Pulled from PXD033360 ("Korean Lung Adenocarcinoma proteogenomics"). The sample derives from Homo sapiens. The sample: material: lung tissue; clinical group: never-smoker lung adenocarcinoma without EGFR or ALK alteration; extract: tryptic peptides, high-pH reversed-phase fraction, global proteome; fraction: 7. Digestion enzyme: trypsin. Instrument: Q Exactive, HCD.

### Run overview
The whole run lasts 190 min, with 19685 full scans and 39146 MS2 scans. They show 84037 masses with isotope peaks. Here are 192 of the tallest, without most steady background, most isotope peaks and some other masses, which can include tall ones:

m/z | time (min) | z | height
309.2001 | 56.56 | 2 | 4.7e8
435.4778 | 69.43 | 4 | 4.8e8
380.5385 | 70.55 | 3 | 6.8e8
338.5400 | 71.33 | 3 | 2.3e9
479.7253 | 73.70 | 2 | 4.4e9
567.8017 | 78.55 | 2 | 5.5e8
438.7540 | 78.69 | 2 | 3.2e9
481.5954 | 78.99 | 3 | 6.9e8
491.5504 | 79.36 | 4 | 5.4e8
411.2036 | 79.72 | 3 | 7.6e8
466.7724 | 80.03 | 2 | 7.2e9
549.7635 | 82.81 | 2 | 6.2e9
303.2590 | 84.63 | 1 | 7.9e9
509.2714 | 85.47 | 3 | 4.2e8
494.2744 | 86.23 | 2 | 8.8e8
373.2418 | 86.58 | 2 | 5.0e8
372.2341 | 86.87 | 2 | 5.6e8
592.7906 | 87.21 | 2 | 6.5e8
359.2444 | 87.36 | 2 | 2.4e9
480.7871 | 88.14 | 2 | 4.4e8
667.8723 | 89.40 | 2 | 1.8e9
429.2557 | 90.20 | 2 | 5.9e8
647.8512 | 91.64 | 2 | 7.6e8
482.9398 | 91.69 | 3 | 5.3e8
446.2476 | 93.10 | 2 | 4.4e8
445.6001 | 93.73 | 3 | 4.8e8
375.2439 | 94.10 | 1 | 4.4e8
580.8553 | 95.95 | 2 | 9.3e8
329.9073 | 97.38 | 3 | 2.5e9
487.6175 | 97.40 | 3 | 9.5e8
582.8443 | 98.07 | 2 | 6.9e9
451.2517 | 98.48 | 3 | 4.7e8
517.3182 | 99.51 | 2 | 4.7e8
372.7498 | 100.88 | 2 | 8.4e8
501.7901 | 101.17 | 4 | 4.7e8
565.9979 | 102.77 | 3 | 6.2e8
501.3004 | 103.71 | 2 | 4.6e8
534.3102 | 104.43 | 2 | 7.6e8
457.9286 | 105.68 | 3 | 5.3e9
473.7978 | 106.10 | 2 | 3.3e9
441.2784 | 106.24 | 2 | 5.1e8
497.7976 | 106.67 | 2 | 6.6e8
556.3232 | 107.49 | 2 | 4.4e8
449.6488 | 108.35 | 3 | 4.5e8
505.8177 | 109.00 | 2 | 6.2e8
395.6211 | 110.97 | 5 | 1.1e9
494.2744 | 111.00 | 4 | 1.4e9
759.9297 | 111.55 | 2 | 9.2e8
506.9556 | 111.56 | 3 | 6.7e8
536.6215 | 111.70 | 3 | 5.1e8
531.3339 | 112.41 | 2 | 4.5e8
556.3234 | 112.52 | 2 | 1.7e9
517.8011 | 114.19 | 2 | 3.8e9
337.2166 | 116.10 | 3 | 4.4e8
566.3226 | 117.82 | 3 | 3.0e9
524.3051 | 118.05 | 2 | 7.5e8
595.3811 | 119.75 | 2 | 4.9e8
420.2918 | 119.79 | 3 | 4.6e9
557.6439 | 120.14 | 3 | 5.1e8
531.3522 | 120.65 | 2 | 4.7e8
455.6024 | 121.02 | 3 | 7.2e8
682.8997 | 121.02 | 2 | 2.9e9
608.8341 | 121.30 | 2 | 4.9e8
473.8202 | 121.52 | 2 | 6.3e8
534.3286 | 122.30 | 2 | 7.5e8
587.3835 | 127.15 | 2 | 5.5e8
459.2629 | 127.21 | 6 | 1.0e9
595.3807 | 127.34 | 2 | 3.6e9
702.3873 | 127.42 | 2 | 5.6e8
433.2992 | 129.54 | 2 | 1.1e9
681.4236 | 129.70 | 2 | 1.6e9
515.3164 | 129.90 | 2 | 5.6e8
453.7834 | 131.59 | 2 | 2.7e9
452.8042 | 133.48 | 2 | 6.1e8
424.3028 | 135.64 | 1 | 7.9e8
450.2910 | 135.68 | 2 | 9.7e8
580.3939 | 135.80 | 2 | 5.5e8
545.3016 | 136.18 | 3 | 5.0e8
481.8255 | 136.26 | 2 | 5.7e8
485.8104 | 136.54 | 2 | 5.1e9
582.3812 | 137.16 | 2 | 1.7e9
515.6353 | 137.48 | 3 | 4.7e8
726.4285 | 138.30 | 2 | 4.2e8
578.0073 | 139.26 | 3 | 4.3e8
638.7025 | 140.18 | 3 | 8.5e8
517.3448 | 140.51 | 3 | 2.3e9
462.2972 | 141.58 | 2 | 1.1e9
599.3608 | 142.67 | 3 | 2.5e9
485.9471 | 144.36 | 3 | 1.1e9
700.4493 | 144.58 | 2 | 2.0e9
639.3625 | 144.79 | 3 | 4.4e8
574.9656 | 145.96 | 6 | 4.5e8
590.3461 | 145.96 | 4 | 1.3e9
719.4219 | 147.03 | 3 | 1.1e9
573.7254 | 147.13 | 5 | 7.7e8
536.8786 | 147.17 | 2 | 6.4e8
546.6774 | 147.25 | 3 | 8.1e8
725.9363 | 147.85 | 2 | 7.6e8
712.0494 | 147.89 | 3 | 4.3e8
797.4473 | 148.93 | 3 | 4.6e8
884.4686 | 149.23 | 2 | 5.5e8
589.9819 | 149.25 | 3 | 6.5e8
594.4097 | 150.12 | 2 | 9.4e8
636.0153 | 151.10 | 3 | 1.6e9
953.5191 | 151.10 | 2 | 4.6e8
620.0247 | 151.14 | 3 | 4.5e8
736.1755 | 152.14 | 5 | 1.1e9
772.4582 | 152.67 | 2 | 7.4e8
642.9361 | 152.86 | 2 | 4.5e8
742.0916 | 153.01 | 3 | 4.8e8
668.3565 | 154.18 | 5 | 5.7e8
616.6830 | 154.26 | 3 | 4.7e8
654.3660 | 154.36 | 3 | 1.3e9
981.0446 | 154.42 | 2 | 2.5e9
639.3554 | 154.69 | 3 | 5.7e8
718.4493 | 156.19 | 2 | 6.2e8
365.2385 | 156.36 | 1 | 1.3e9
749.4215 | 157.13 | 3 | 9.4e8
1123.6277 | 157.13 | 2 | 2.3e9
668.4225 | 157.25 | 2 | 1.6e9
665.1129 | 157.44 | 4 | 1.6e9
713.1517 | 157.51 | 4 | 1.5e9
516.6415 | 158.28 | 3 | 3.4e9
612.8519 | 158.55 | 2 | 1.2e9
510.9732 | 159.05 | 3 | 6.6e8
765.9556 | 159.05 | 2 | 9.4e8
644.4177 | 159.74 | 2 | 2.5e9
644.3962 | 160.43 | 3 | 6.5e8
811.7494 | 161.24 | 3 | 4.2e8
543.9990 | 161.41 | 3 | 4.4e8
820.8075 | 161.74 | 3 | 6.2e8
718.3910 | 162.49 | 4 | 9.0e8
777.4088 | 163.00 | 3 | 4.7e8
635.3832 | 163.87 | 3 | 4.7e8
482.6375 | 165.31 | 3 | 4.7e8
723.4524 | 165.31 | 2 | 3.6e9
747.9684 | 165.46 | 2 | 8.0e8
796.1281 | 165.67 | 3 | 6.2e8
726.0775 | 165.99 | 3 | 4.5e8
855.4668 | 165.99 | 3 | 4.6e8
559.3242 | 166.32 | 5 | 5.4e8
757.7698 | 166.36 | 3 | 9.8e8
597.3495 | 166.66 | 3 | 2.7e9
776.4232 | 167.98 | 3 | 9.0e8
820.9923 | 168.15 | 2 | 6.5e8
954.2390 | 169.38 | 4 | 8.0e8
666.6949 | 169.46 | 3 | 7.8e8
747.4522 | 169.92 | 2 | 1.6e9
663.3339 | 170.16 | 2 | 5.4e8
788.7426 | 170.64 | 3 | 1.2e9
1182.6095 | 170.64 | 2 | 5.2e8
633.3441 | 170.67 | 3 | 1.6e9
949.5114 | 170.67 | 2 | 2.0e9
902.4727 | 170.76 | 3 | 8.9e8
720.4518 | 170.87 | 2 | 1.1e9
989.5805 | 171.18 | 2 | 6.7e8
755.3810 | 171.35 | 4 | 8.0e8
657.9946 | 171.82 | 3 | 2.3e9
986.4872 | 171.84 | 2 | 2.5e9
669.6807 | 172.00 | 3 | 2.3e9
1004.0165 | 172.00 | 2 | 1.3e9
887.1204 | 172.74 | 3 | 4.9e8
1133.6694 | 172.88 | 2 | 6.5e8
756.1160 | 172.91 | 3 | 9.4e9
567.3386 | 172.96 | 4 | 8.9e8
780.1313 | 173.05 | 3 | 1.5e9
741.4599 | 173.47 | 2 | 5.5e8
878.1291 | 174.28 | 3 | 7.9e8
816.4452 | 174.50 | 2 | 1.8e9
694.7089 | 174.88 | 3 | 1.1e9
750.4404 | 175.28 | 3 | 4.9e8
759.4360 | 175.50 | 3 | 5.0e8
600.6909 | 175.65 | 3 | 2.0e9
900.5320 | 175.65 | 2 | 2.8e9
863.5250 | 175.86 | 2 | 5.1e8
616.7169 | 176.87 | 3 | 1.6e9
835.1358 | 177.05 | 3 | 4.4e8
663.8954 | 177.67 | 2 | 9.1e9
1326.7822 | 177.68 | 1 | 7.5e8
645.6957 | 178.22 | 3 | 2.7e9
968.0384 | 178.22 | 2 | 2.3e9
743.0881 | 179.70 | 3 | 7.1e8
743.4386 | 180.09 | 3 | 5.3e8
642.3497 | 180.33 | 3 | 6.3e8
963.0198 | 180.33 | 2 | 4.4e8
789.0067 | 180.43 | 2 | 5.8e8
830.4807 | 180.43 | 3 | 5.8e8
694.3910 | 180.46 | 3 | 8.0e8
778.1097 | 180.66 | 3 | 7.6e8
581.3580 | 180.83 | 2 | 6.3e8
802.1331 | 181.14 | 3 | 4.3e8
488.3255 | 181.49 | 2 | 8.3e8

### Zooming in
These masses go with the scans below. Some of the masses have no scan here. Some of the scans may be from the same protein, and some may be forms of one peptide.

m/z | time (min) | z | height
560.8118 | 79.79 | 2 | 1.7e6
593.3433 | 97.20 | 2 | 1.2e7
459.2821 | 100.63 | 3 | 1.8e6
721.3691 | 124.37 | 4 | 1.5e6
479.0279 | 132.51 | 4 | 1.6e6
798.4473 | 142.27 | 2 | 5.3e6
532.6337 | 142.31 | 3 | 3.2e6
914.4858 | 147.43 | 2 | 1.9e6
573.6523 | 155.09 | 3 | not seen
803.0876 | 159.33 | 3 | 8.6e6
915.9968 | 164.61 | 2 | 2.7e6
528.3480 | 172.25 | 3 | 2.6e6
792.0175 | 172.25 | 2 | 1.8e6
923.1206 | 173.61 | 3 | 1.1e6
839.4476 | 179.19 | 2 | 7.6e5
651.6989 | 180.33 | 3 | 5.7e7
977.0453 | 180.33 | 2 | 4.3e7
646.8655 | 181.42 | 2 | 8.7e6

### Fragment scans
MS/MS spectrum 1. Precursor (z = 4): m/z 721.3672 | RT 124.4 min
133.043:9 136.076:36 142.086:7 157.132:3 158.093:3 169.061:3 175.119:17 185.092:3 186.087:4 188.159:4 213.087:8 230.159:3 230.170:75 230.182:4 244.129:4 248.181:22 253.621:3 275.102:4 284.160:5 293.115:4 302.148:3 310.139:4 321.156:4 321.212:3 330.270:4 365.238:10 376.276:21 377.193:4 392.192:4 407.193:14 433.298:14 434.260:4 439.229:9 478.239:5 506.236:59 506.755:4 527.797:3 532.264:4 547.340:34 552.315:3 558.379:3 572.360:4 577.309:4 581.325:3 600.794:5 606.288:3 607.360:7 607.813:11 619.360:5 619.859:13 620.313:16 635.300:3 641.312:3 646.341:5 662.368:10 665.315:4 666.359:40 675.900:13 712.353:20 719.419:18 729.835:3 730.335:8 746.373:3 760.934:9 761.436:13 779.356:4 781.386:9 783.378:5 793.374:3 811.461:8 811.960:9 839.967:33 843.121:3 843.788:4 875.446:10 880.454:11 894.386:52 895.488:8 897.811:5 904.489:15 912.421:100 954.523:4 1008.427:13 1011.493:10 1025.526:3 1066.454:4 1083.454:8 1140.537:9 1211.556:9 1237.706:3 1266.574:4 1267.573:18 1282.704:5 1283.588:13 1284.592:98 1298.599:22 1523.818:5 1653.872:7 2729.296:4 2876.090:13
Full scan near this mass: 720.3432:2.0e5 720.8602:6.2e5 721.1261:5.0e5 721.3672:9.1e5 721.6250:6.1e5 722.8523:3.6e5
Putative peptide: (+42.01)-SYGRPPPDVEGM(+15.99)TSLK(+229.16)VDNLTYR, very high, 99%
Protein: Serine/arginine-rich splicing factor 2 (SRSF2, Q01130)
Peak identities:
175.119  y1
439.229  y3
552.315  y4
666.359  y5
781.386  y6
880.454  y7
1237.706  y8
619.360  y8²⁺
675.900  y9²⁺
719.419  y10²⁺
293.115  b2
506.236  b4
253.621  b4²⁺
302.148  b5²⁺
912.421  b8
1011.493  b9
1140.537  b10
158.093  y1-NH3
321.156  y2-NH3
760.934  y11-H2O²⁺
761.436  y11-NH3²⁺
275.102  b2-H2O
478.239  a4
310.139  PPD internal
377.193  YGR internal
407.193  PPPD internal
558.379  SLK(+229.16) internal
572.360  K(+229.16)VD internal
635.300  PPPDVE internal
136.076  imm. Y
230.170  intact tag

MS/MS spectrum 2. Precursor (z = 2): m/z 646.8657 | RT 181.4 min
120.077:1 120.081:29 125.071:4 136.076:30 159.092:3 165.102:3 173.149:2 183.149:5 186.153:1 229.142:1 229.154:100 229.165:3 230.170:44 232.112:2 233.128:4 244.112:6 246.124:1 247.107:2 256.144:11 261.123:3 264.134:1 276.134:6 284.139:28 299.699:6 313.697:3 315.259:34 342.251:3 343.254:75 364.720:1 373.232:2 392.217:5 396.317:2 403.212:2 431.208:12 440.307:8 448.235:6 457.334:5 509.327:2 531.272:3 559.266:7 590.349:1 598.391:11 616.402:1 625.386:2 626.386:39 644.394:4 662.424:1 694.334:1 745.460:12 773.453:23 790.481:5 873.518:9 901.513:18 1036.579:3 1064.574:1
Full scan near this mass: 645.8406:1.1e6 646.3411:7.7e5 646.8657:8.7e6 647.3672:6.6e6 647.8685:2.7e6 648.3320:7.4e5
Putative peptide: (+229.16)-IPWFQYPI, very high, 98%
Protein: Prohibitin-2 (PHB2, Q99623)
Peak identities:
229.154  y2
392.217  y3
343.254  b1
440.307  b2
626.386  b3
773.453  b4
901.513  b5
1064.574  b6
315.259  a1
598.391  a3
745.460  a4
873.518  a5
1036.579  a6
233.128  YP-CO internal
256.144  PW-CO internal
261.123  YP internal
276.134  FQ internal
284.139  PW internal
431.208  PWF internal
559.266  PWFQ internal
120.081  imm. F
136.076  imm. Y
159.092  imm. W
230.170  intact tag

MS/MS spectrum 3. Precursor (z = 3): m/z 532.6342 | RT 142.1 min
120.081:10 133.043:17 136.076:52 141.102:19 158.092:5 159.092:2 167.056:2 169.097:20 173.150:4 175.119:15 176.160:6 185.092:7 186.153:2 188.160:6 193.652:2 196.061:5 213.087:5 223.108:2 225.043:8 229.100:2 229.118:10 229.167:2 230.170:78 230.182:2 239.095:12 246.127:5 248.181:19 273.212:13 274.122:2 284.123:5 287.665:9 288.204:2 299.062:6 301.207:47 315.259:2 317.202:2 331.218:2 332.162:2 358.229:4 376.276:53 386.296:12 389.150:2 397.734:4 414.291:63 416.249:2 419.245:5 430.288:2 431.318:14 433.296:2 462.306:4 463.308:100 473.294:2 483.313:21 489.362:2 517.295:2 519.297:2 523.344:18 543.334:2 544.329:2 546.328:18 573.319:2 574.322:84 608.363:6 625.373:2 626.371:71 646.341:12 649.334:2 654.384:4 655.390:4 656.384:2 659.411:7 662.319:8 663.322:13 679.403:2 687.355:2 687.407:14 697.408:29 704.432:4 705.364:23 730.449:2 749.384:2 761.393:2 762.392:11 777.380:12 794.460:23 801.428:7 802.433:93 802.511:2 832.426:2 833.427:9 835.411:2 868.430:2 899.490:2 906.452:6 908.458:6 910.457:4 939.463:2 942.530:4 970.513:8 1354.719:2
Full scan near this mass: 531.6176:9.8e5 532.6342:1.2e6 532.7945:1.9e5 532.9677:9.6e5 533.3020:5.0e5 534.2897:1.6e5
Putative peptide: (+229.16)-AIC(+57.02)IDPAYSK(+229.16), very high, 99%
Protein: Small glutamine-rich tetratricopeptide repeat-containing protein alpha (SGTA, O43765)
Peak identities:
376.276  y1
463.308  y2
626.371  y3
697.408  y4
794.460  y5
397.734  y5²⁺
301.207  b1
414.291  b2
574.322  b3
687.407  b4
802.433  b5
899.490  b6
608.363  y3-H2O
679.403  y4-H2O
273.212  a1
386.296  a2
546.328  a3
659.411  a4
141.102  PA-CO internal
169.097  PA internal
185.092  DP-CO internal
213.087  DP internal
229.118  ID internal
246.127  IC(+57.02)-CO internal
274.122  IC(+57.02) internal
284.123  DPA internal
332.162  PAY internal
389.150  C(+57.02)ID internal
133.043  imm. C(cam)
136.076  imm. Y
230.170  intact tag

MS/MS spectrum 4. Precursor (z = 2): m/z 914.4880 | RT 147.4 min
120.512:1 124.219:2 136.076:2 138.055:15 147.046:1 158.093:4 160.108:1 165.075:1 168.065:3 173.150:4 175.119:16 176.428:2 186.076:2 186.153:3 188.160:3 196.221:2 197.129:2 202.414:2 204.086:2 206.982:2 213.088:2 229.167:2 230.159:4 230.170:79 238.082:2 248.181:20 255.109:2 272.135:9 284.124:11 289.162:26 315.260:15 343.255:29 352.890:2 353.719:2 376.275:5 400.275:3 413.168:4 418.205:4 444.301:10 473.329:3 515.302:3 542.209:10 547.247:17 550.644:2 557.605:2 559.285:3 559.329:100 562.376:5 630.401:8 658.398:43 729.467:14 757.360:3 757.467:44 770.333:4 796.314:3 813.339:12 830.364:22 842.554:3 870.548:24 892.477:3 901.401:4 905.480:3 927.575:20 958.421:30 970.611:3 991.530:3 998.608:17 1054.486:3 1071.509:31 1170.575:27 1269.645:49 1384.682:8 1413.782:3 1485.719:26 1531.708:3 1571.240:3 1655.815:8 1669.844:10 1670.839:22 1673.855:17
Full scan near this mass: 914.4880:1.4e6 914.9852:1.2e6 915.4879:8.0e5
Putative peptide: (+229.16)-LTDVVIGAPGEEENR, very high, 99%
Protein: Integrin alpha-X (ITGAX, P20702)
Peak identities:
175.119  y1
289.162  y2
418.205  y3
547.247  y4
830.364  y7
901.401  y8
958.421  y9
1071.509  y10
1170.575  y11
1269.645  y12
1384.682  y13
1485.719  y14
343.255  b1
444.301  b2
559.329  b3
658.398  b4
757.467  b5
870.548  b6
927.575  b7
998.608  b8
158.093  y1-NH3
272.135  y2-NH3
813.339  y7-NH3
1054.486  y10-NH3
315.260  a1
630.401  a4
729.467  a5
842.554  a6
970.611  a8
905.480  precursor-H2O²⁺
284.124  PGE internal
413.168  PGEE internal
542.209  PGEEE internal
230.170  intact tag

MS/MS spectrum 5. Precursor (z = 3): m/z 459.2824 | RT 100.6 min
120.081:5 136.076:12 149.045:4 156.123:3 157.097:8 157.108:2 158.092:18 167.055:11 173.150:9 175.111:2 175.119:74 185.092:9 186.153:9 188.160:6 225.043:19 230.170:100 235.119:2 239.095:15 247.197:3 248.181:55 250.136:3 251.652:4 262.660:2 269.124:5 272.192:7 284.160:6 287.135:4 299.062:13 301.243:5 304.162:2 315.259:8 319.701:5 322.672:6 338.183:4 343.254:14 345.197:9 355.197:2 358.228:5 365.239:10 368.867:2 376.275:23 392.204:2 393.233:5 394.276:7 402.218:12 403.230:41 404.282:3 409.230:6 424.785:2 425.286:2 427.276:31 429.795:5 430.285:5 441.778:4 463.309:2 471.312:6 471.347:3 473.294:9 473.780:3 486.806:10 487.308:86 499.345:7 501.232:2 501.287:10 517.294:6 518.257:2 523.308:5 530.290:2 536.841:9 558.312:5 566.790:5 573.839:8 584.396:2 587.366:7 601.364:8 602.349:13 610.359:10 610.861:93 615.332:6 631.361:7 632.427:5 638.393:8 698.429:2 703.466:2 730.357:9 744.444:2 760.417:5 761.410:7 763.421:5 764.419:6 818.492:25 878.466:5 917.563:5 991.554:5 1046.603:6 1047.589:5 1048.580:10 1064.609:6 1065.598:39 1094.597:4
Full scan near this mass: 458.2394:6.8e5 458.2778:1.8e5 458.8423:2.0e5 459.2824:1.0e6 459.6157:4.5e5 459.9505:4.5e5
Putative peptide: (+229.16)-LSK(+229.16)ADVER, very high, 99%
Protein: 26S proteasome non-ATPase regulatory subunit 11 (PSMD11, O00231)
Peak identities:
175.119  y1
304.162  y2
403.230  y3
518.257  y4
473.780  y6²⁺
517.294  y7²⁺
345.197  y7³⁺
343.254  b1
430.285  b2
394.276  b3²⁺
429.795  b4²⁺
487.308  b5²⁺
536.841  b6²⁺
601.364  b7²⁺
157.108  y1-H2O
158.092  y1-NH3
287.135  y2-NH3
501.232  y4-NH3
315.259  a1
631.361  SK(+229.16)AD internal
230.170  intact tag

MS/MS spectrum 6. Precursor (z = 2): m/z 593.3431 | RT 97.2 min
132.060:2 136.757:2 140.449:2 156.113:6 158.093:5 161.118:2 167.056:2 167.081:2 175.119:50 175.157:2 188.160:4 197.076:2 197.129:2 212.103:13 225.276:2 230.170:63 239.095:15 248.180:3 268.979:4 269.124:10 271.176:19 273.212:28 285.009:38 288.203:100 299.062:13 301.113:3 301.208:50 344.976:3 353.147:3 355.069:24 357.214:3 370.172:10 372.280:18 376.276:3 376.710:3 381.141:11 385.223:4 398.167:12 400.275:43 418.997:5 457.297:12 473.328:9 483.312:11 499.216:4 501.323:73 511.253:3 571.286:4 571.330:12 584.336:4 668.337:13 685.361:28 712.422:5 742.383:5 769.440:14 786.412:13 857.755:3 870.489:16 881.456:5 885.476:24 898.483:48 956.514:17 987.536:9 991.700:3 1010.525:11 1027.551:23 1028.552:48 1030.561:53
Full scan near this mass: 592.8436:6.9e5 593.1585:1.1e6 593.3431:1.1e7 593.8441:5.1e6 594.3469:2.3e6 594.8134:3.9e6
Putative peptide: (+229.16)-AVTPNGEIR, very high, 99%
Protein: Arf-GAP with Rho-GAP domain, ANK repeat and PH domain-containing protein 1 (ARAP1, Q96P48)
Peak identities:
175.119  y1
288.203  y2
685.361  y6
786.412  y7
885.476  y8
301.208  b1
400.275  b2
501.323  b3
712.422  b5
769.440  b6
898.483  b7
158.093  y1-NH3
271.176  y2-NH3
571.286  y5-NH3
668.337  y6-NH3
483.312  b3-H2O
881.456  b7-NH3
273.212  a1
372.280  a2
473.328  a3
870.489  a7
584.336  precursor-H2O²⁺
212.103  PN internal
269.124  PNG internal
301.113  NGE internal
370.172  TPNG internal
398.167  PNGE internal
511.253  PNGEI internal
230.170  intact tag

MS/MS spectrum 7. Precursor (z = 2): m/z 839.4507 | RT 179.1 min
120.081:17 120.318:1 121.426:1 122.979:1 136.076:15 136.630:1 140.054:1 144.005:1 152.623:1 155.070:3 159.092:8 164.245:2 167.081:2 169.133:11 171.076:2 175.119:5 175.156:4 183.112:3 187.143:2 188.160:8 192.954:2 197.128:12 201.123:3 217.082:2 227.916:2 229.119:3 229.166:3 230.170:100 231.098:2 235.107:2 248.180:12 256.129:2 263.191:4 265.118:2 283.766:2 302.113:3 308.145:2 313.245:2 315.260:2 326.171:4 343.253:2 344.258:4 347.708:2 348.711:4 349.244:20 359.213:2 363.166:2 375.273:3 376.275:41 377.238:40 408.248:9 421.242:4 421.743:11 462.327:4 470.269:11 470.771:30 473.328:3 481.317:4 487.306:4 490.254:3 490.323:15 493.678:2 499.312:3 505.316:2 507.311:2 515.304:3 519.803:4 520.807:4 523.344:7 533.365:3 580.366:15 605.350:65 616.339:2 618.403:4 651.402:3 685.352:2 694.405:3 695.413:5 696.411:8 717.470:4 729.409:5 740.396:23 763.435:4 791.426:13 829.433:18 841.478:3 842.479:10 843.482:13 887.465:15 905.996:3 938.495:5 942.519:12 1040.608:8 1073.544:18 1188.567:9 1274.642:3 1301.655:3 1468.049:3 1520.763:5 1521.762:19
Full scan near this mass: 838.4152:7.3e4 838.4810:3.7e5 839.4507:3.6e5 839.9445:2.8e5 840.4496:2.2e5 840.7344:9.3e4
Putative peptide: (+229.16)-FIDWFC(+57.02)GFK(+229.16), very high, 99%
Protein: Sodium/myo-inositol cotransporter (SLC5A3, P53794)
Peak identities:
376.275  y1
523.344  y2
580.366  y3
740.396  y4
887.465  y5
1073.544  y6
1188.567  y7
1301.655  y8
377.238  b1
490.323  b2
605.350  b3
791.426  b4
938.495  b5
349.244  a1
462.327  a2
763.435  a4
120.081  imm. F
159.092  imm. W
230.170  intact tag

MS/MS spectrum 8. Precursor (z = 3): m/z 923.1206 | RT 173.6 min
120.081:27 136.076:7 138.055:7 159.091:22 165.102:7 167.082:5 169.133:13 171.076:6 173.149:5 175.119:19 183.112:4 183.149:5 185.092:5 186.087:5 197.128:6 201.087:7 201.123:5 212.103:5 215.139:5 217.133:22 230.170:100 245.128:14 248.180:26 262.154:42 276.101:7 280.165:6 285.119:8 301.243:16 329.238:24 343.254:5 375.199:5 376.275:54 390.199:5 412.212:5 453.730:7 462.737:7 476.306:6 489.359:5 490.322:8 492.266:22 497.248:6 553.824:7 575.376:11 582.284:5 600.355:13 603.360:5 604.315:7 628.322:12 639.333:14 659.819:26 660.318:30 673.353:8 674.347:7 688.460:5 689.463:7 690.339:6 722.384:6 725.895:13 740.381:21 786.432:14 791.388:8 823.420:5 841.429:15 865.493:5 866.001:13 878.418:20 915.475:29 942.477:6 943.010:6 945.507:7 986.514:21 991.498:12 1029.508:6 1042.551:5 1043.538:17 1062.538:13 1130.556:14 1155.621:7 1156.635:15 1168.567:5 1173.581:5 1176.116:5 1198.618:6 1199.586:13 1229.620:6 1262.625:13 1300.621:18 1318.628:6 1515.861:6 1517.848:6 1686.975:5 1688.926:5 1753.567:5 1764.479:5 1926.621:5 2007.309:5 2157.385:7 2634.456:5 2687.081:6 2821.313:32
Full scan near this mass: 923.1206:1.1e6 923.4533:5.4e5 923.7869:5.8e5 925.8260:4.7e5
Putative peptide: (+229.16)-EQWLEAM(+15.99)QGAIAEALSTSEVAER picked at isotope +3, high, 85%
Protein: Arf-GAP with Rho-GAP domain, ANK repeat and PH domain-containing protein 1 (ARAP1, Q96P48)
Peak identities:
175.119  y1
375.199  y3
690.339  y6
791.388  y7
878.418  y8
991.498  y9
1062.538  y10
1262.625  y12
673.353  b3
786.432  b4
915.475  b5
986.514  b6
1318.628  b9
1173.581  y11-H2O
1130.556  y21-H2O²⁺
1300.621  b9-H2O
159.091  imm. W
230.170  intact tag

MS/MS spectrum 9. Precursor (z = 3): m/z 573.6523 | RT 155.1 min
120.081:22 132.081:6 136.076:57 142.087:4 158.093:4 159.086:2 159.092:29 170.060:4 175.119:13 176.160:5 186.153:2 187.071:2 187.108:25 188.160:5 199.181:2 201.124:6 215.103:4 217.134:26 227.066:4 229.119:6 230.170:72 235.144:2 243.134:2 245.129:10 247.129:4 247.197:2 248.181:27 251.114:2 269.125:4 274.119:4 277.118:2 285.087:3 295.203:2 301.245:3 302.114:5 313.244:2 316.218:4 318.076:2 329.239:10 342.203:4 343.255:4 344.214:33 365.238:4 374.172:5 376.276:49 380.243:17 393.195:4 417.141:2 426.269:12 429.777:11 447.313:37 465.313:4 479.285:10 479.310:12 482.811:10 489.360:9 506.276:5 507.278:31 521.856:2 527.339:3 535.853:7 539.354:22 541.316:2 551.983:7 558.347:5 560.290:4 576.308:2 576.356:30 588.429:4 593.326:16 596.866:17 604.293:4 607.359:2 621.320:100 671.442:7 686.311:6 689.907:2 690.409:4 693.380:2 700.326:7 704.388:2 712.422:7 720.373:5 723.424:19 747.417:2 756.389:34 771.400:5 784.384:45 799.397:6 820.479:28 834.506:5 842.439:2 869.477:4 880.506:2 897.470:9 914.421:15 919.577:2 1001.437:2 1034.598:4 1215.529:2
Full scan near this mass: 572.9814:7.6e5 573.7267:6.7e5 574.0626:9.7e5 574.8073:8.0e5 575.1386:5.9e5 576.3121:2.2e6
Putative peptide: (+229.16)-NYNYLPFEAK(+229.16) picked at isotope +2, very high, 99%
Protein: Fer-1-like protein 6 (FER1L6, Q2WGJ9)
Peak identities:
376.276  y1
447.313  y2
576.356  y3
723.424  y4
820.479  y5
344.214  b1
507.278  b2
621.320  b3
784.384  b4
897.470  b5
558.347  y3-H2O
604.293  b3-NH3
316.218  a1
479.285  a2
593.326  a3
756.389  a4
869.477  a5
217.134  PF-CO internal
245.129  PF internal
277.118  FE internal
374.172  PFE internal
120.081  imm. F
136.076  imm. Y
230.170  intact tag

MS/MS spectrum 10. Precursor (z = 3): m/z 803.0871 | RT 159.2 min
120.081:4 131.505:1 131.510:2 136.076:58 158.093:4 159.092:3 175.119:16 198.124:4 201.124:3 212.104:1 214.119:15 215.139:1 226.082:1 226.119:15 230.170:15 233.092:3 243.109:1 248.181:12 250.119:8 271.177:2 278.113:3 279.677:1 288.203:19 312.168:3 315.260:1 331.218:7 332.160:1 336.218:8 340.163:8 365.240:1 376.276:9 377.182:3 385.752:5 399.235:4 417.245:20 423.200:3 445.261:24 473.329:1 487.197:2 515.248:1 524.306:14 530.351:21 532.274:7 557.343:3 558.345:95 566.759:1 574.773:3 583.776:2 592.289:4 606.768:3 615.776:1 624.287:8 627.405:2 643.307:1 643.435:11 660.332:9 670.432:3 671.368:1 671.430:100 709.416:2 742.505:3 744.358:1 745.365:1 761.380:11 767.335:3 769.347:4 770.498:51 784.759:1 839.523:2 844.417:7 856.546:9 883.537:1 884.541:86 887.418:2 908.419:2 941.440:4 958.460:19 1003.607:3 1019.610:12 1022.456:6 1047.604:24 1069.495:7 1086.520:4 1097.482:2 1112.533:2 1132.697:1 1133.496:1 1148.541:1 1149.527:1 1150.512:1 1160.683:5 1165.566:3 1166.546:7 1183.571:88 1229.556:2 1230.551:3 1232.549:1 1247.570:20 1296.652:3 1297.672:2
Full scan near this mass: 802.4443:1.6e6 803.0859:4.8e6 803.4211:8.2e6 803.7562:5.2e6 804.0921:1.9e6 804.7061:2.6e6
Putative peptide: (+229.16)-TNLIVNYLPQNM(+15.99)TQDELR, very high, 99%
Protein: ELAV-like protein 1 (ELAVL1, Q15717)
Peak identities:
175.119  y1
288.203  y2
417.245  y3
532.274  y4
660.332  y5
761.380  y6
908.419  y7
1022.456  y8
1150.512  y9
1247.570  y10
624.287  y10²⁺
331.218  b1
445.261  b2
558.345  b3
671.430  b4
770.498  b5
884.541  b6
1047.604  b7
1160.683  b8
158.093  y1-NH3
271.177  y2-NH3
399.235  y3-H2O
515.248  y4-NH3
643.307  y5-NH3
744.358  y6-NH3
844.417  y7-CH4SO
958.460  y8-CH4SO
1086.520  y9-CH4SO
1133.496  y9-NH3
566.759  y9-H2O²⁺
1183.571  y10-CH4SO
1229.556  y10-H2O
1230.551  y10-NH3
592.289  y10-CH4SO²⁺
615.776  y10-NH3²⁺
1296.652  y11-CH4SO
530.351  a3
643.435  a4
742.505  a5
856.546  a6
1019.610  a7
1132.697  a8
198.124  PQ-CO internal
214.119  VN internal
226.119  PQ internal
243.109  QN internal
250.119  NY-CO internal
278.113  NY internal
340.163  PQN internal
377.182  VNY internal
487.197  PQNM(+15.99) internal
136.076  imm. Y
230.170  intact tag

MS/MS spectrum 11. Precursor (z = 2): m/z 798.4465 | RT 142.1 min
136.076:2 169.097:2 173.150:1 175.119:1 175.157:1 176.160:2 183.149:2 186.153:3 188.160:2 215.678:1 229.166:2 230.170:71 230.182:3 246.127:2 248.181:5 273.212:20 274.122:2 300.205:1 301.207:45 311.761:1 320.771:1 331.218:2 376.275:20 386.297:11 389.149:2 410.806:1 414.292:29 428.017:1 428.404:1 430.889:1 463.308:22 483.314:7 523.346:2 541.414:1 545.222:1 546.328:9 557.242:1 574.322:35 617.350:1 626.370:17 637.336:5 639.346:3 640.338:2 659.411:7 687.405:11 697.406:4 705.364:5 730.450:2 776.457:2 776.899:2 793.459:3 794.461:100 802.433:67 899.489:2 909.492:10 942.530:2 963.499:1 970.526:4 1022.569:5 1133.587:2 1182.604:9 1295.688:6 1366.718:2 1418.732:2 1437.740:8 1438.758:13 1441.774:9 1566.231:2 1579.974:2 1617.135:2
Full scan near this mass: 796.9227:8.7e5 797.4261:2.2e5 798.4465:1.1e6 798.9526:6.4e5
The same neutral mass as scan 3, in a different charge state and at about the same time. Recurring here: scan 3's b4, b5, b6, y1, y2, y3, y4 and y5.
Putative peptide: (+229.16)-AIC(+57.02)IDPAYSK(+229.16), very high, 99%
Protein: Small glutamine-rich tetratricopeptide repeat-containing protein alpha (SGTA, O43765)
Peak identities:
376.275  y1
463.308  y2
626.370  y3
697.406  y4
794.461  y5
909.492  y6
1022.569  y7
1182.604  y8
1295.688  y9
301.207  b1
414.292  b2
574.322  b3
687.405  b4
802.433  b5
899.489  b6
970.526  b7
1133.587  b8
776.457  y5-H2O
639.346  y9-H2O²⁺
273.212  a1
386.297  a2
546.328  a3
659.411  a4
942.530  a7
169.097  PA internal
246.127  IC(+57.02)-CO internal
274.122  IC(+57.02) internal
389.149  C(+57.02)ID internal
136.076  imm. Y
230.170  intact tag

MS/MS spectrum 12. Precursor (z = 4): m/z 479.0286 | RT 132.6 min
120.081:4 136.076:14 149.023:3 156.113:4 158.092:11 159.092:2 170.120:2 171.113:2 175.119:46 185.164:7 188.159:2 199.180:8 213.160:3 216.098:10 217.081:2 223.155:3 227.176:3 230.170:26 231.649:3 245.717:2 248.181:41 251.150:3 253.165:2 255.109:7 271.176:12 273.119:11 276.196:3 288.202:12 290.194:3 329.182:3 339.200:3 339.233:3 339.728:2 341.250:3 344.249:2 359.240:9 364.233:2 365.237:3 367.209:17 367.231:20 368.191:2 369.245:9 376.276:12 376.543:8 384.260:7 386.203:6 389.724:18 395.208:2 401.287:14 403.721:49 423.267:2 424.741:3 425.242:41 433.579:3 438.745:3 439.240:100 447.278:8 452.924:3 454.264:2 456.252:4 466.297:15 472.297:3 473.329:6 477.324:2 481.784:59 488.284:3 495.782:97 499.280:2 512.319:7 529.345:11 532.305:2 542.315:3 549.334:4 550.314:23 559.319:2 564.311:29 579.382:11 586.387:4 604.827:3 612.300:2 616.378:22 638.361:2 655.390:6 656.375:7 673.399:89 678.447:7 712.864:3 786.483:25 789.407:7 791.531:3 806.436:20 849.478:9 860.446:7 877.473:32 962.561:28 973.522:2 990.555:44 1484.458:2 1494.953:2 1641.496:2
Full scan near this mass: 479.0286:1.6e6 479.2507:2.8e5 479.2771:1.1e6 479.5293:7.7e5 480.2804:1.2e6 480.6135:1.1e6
Putative peptide: (+229.16)-RYQEALHLGSQLLR, very high, 99%
Protein: 26S proteasome non-ATPase regulatory subunit 11 (PSMD11, O00231)
Peak identities:
175.119  y1
288.202  y2
401.287  y3
529.345  y4
616.378  y5
673.399  y6
786.483  y7
549.334  b2
339.200  b3²⁺
806.436  b4
403.721  b4²⁺
877.473  b5
439.240  b5²⁺
990.555  b6
495.782  b6²⁺
564.311  b7²⁺
376.543  b7³⁺
158.092  y1-NH3
271.176  y2-NH3
384.260  y3-NH3
512.319  y4-NH3
655.390  y6-H2O
656.375  y6-NH3
532.305  b2-NH3
789.407  b4-NH3
395.208  b4-NH3²⁺
860.446  b5-NH3
973.522  b6-NH3
849.478  a5
962.561  a6
171.113  LG internal
199.180  LL-CO internal
216.098  SQ internal
223.155  LH-CO internal
227.176  LL internal
251.150  LH internal
255.109  GSQ-H2O internal
273.119  GSQ internal
329.182  SQL internal
364.233  LHL internal
386.203  LGSQ internal
136.076  imm. Y
230.170  intact tag

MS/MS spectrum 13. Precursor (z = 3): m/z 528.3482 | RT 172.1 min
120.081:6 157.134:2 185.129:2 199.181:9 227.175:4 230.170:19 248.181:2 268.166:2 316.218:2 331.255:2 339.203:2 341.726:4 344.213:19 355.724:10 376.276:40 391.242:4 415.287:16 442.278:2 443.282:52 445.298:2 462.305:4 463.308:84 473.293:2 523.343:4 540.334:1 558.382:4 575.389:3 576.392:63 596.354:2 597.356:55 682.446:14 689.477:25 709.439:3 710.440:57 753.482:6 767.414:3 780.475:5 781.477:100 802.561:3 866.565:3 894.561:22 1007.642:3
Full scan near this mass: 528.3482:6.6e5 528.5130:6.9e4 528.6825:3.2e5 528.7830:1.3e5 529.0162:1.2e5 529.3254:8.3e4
Putative peptide: (+229.16)-NVPGLAILLSK(+229.16), very high, 99%
Protein: Ribonuclease P protein subunit p25 (RPP25, Q9BUL9)
Peak identities:
376.276  y1
463.308  y2
576.392  y3
689.477  y4
802.561  y5
344.213  b1
443.282  b2
540.334  b3
597.356  b4
710.440  b5
781.477  b6
894.561  b7
1007.642  b8
445.298  y2-H2O
558.382  y3-H2O
316.218  a1
415.287  a2
682.446  a5
753.482  a6
866.565  a7
157.134  LA-CO internal
185.129  LA internal
199.181  IL-CO internal
227.175  IL internal
268.166  PGL internal
339.203  PGLA internal
230.170  intact tag

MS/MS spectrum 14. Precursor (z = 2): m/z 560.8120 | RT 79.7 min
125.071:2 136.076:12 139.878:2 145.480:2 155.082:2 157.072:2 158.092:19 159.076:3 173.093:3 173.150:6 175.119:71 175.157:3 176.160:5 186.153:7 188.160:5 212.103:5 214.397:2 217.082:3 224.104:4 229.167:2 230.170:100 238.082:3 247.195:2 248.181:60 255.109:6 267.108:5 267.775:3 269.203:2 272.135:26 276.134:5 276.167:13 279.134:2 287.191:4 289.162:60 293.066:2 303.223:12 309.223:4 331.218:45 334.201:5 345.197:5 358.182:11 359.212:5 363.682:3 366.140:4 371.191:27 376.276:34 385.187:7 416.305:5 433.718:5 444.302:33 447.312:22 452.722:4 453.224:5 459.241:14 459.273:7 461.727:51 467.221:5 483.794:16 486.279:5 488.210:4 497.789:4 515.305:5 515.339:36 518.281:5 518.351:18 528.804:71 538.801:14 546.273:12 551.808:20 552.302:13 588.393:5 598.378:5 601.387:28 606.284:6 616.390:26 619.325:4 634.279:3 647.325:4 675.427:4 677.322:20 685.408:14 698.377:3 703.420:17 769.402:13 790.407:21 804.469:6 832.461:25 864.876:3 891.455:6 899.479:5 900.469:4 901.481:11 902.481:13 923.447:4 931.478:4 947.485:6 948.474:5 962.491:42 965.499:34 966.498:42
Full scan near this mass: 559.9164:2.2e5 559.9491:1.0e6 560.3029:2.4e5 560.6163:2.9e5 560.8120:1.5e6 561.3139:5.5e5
Putative peptide: (+229.16)-TIATSQ(+0.98)NR, very high, 99%
Protein: Prohibitin-2 (PHB2, Q99623)
Peak identities:
175.119  y1
289.162  y2
606.284  y5
677.322  y6
790.407  y7
331.218  b1
444.302  b2
515.339  b3
616.390  b4
703.420  b5
832.461  b6
158.092  y1-NH3
272.135  y2-NH3
488.210  y4-NH3
598.378  b4-H2O
685.408  b5-H2O
303.223  a1
416.305  a2
588.393  a4
675.427  a5
804.469  a6
551.808  precursor-H2O²⁺
552.302  precursor-NH3²⁺
230.170  intact tag

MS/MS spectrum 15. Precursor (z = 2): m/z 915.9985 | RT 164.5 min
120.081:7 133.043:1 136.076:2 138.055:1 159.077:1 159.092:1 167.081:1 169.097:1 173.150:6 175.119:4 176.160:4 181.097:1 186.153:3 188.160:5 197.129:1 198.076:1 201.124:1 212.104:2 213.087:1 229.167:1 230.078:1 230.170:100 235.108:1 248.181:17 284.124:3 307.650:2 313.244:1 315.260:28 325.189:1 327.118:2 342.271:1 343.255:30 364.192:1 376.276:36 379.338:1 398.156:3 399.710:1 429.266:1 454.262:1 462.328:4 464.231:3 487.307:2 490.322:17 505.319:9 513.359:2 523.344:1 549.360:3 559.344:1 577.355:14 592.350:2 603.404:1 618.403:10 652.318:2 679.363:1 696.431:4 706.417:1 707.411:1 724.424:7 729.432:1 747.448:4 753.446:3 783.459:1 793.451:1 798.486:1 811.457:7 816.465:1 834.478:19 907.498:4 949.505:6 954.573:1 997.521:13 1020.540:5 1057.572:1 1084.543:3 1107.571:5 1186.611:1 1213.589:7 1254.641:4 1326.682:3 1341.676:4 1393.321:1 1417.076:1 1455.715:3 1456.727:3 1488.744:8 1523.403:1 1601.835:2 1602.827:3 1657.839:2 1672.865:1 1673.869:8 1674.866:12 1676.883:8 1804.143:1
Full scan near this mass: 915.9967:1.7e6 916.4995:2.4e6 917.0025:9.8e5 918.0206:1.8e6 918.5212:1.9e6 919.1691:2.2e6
Putative peptide: (+229.16)-IFSFSADSELEK(+229.16), very high, 99%
Protein: Arf-GAP with Rho-GAP domain, ANK repeat and PH domain-containing protein 1 (ARAP1, Q96P48)
Peak identities:
376.276  y1
505.319  y2
618.403  y3
747.448  y4
834.478  y5
949.505  y6
1020.540  y7
1107.571  y8
1254.641  y9
1341.676  y10
1488.744  y11
343.255  b1
490.322  b2
577.355  b3
724.424  b4
811.457  b5
997.521  b7
1084.543  b8
1213.589  b9
1326.682  b10
1455.715  b11
487.307  y2-H2O
729.432  y4-H2O
816.465  y5-H2O
559.344  b3-H2O
706.417  b4-H2O
793.451  b5-H2O
315.260  a1
462.328  a2
549.360  a3
696.431  a4
783.459  a5
159.077  SA internal
235.108  FS internal
120.081  imm. F
230.170  intact tag
1456.727  b11 13C

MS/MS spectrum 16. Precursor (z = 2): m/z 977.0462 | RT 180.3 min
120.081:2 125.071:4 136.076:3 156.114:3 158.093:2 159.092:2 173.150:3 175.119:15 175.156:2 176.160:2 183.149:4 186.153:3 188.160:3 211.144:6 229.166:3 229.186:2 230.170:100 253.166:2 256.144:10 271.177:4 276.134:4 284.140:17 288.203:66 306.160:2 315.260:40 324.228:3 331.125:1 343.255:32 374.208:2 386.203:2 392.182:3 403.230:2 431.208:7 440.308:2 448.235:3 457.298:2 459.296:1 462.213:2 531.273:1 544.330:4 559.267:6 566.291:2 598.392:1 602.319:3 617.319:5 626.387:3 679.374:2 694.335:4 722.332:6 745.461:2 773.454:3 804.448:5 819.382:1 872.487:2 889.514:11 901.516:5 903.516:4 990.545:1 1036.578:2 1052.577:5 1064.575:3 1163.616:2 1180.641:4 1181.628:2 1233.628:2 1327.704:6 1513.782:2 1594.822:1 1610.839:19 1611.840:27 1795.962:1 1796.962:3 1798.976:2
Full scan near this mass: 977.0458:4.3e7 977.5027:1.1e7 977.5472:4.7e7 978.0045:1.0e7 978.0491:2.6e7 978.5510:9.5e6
Compared with scan 2, this peptide measures about 660.36 Da heavier. Shared peaks include scan 2's b1, b2, b3, b4, b5 and b6. Moved by the same mass: scan 2's y2 to 889.514 (y7 here), y3 to 1052.577 (y8 here).
Putative peptide: (+229.16)-IPWFQYPIIYDIR, very high, 99%
Protein: Prohibitin-2 (PHB2, Q99623)
Peak identities:
175.119  y1
288.203  y2
403.230  y3
566.291  y4
679.374  y5
889.514  y7
1052.577  y8
1180.641  y9
1327.704  y10
1513.782  y11
1610.839  y12
343.255  b1
440.308  b2
626.387  b3
773.454  b4
901.516  b5
1064.575  b6
158.093  y1-NH3
271.177  y2-NH3
386.203  y3-NH3
872.487  y7-NH3
1163.616  y9-NH3
315.260  a1
598.392  a3
745.461  a4
1036.578  a6
183.149  PI-CO internal
211.144  PI internal
256.144  PW-CO internal
276.134  FQ internal
284.140  PW internal
324.228  PII internal
374.208  YPI internal
392.182  IYD internal
431.208  PWF internal
462.213  WFQ internal
559.267  PWFQ internal
602.319  PIIYD internal
722.332  PWFQY internal
819.382  PWFQYP internal
120.081  imm. F
136.076  imm. Y
159.092  imm. W
230.170  intact tag
1611.840  y12 13C

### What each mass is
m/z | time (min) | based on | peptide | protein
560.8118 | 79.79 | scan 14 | (+229.16)-TIATSQ(+0.98)NR | PHB2
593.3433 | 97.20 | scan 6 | (+229.16)-AVTPNGEIR | ARAP1
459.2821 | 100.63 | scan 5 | (+229.16)-LSK(+229.16)ADVER | PSMD11
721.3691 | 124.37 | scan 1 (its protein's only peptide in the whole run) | (+42.01)-SYGRPPPDVEGM(+15.99)TSLK(+229.16)VDNLTYR | SRSF2 (rests on one peptide)
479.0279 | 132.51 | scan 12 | (+229.16)-RYQEALHLGSQLLR | PSMD11
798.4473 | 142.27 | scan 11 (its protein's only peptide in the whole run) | (+229.16)-AIC(+57.02)IDPAYSK(+229.16) | SGTA (rests on one peptide)
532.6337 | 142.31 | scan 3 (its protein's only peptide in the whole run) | (+229.16)-AIC(+57.02)IDPAYSK(+229.16) | SGTA (rests on one peptide)
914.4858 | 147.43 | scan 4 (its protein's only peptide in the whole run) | (+229.16)-LTDVVIGAPGEEENR | ITGAX (rests on one peptide)
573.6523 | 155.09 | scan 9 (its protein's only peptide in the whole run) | (+229.16)-NYNYLPFEAK(+229.16) picked at isotope +2 | FER1L6 (rests on one peptide)
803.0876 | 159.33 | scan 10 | (+229.16)-TNLIVNYLPQNM(+15.99)TQDELR | ELAVL1
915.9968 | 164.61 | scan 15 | (+229.16)-IFSFSADSELEK(+229.16) | ARAP1
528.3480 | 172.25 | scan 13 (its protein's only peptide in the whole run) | (+229.16)-NVPGLAILLSK(+229.16) | RPP25 (rests on one peptide)
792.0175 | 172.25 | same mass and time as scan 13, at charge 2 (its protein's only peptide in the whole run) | (+229.16)-NVPGLAILLSK(+229.16) | RPP25 (rests on one peptide)
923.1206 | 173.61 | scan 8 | (+229.16)-EQWLEAM(+15.99)QGAIAEALSTSEVAER picked at isotope +3 | ARAP1
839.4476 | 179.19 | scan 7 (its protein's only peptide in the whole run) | (+229.16)-FIDWFC(+57.02)GFK(+229.16) | SLC5A3 (rests on one peptide)
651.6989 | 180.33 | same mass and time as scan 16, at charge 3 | (+229.16)-IPWFQYPIIYDIR | PHB2
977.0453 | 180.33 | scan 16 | (+229.16)-IPWFQYPIIYDIR | PHB2
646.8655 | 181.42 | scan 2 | (+229.16)-IPWFQYPI | PHB2

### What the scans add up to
- Scans 2, 14 and 16: 3 peptides of Prohibitin-2 (PHB2, Q99623). These scans cover residues 72-84 and 263-270 of its 299 residues.
- Scans 5 and 12: 2 peptides of 26S proteasome non-ATPase regulatory subunit 11 (PSMD11, O00231). These scans cover residues 142-155 and 356-363 of its 422 residues.
- Scans 6, 8 and 15: 3 peptides of Arf-GAP with Rho-GAP domain, ANK repeat and PH domain-containing protein 1 (ARAP1, Q96P48). These scans cover residues 506-540 and 789-797 of its 1450 residues.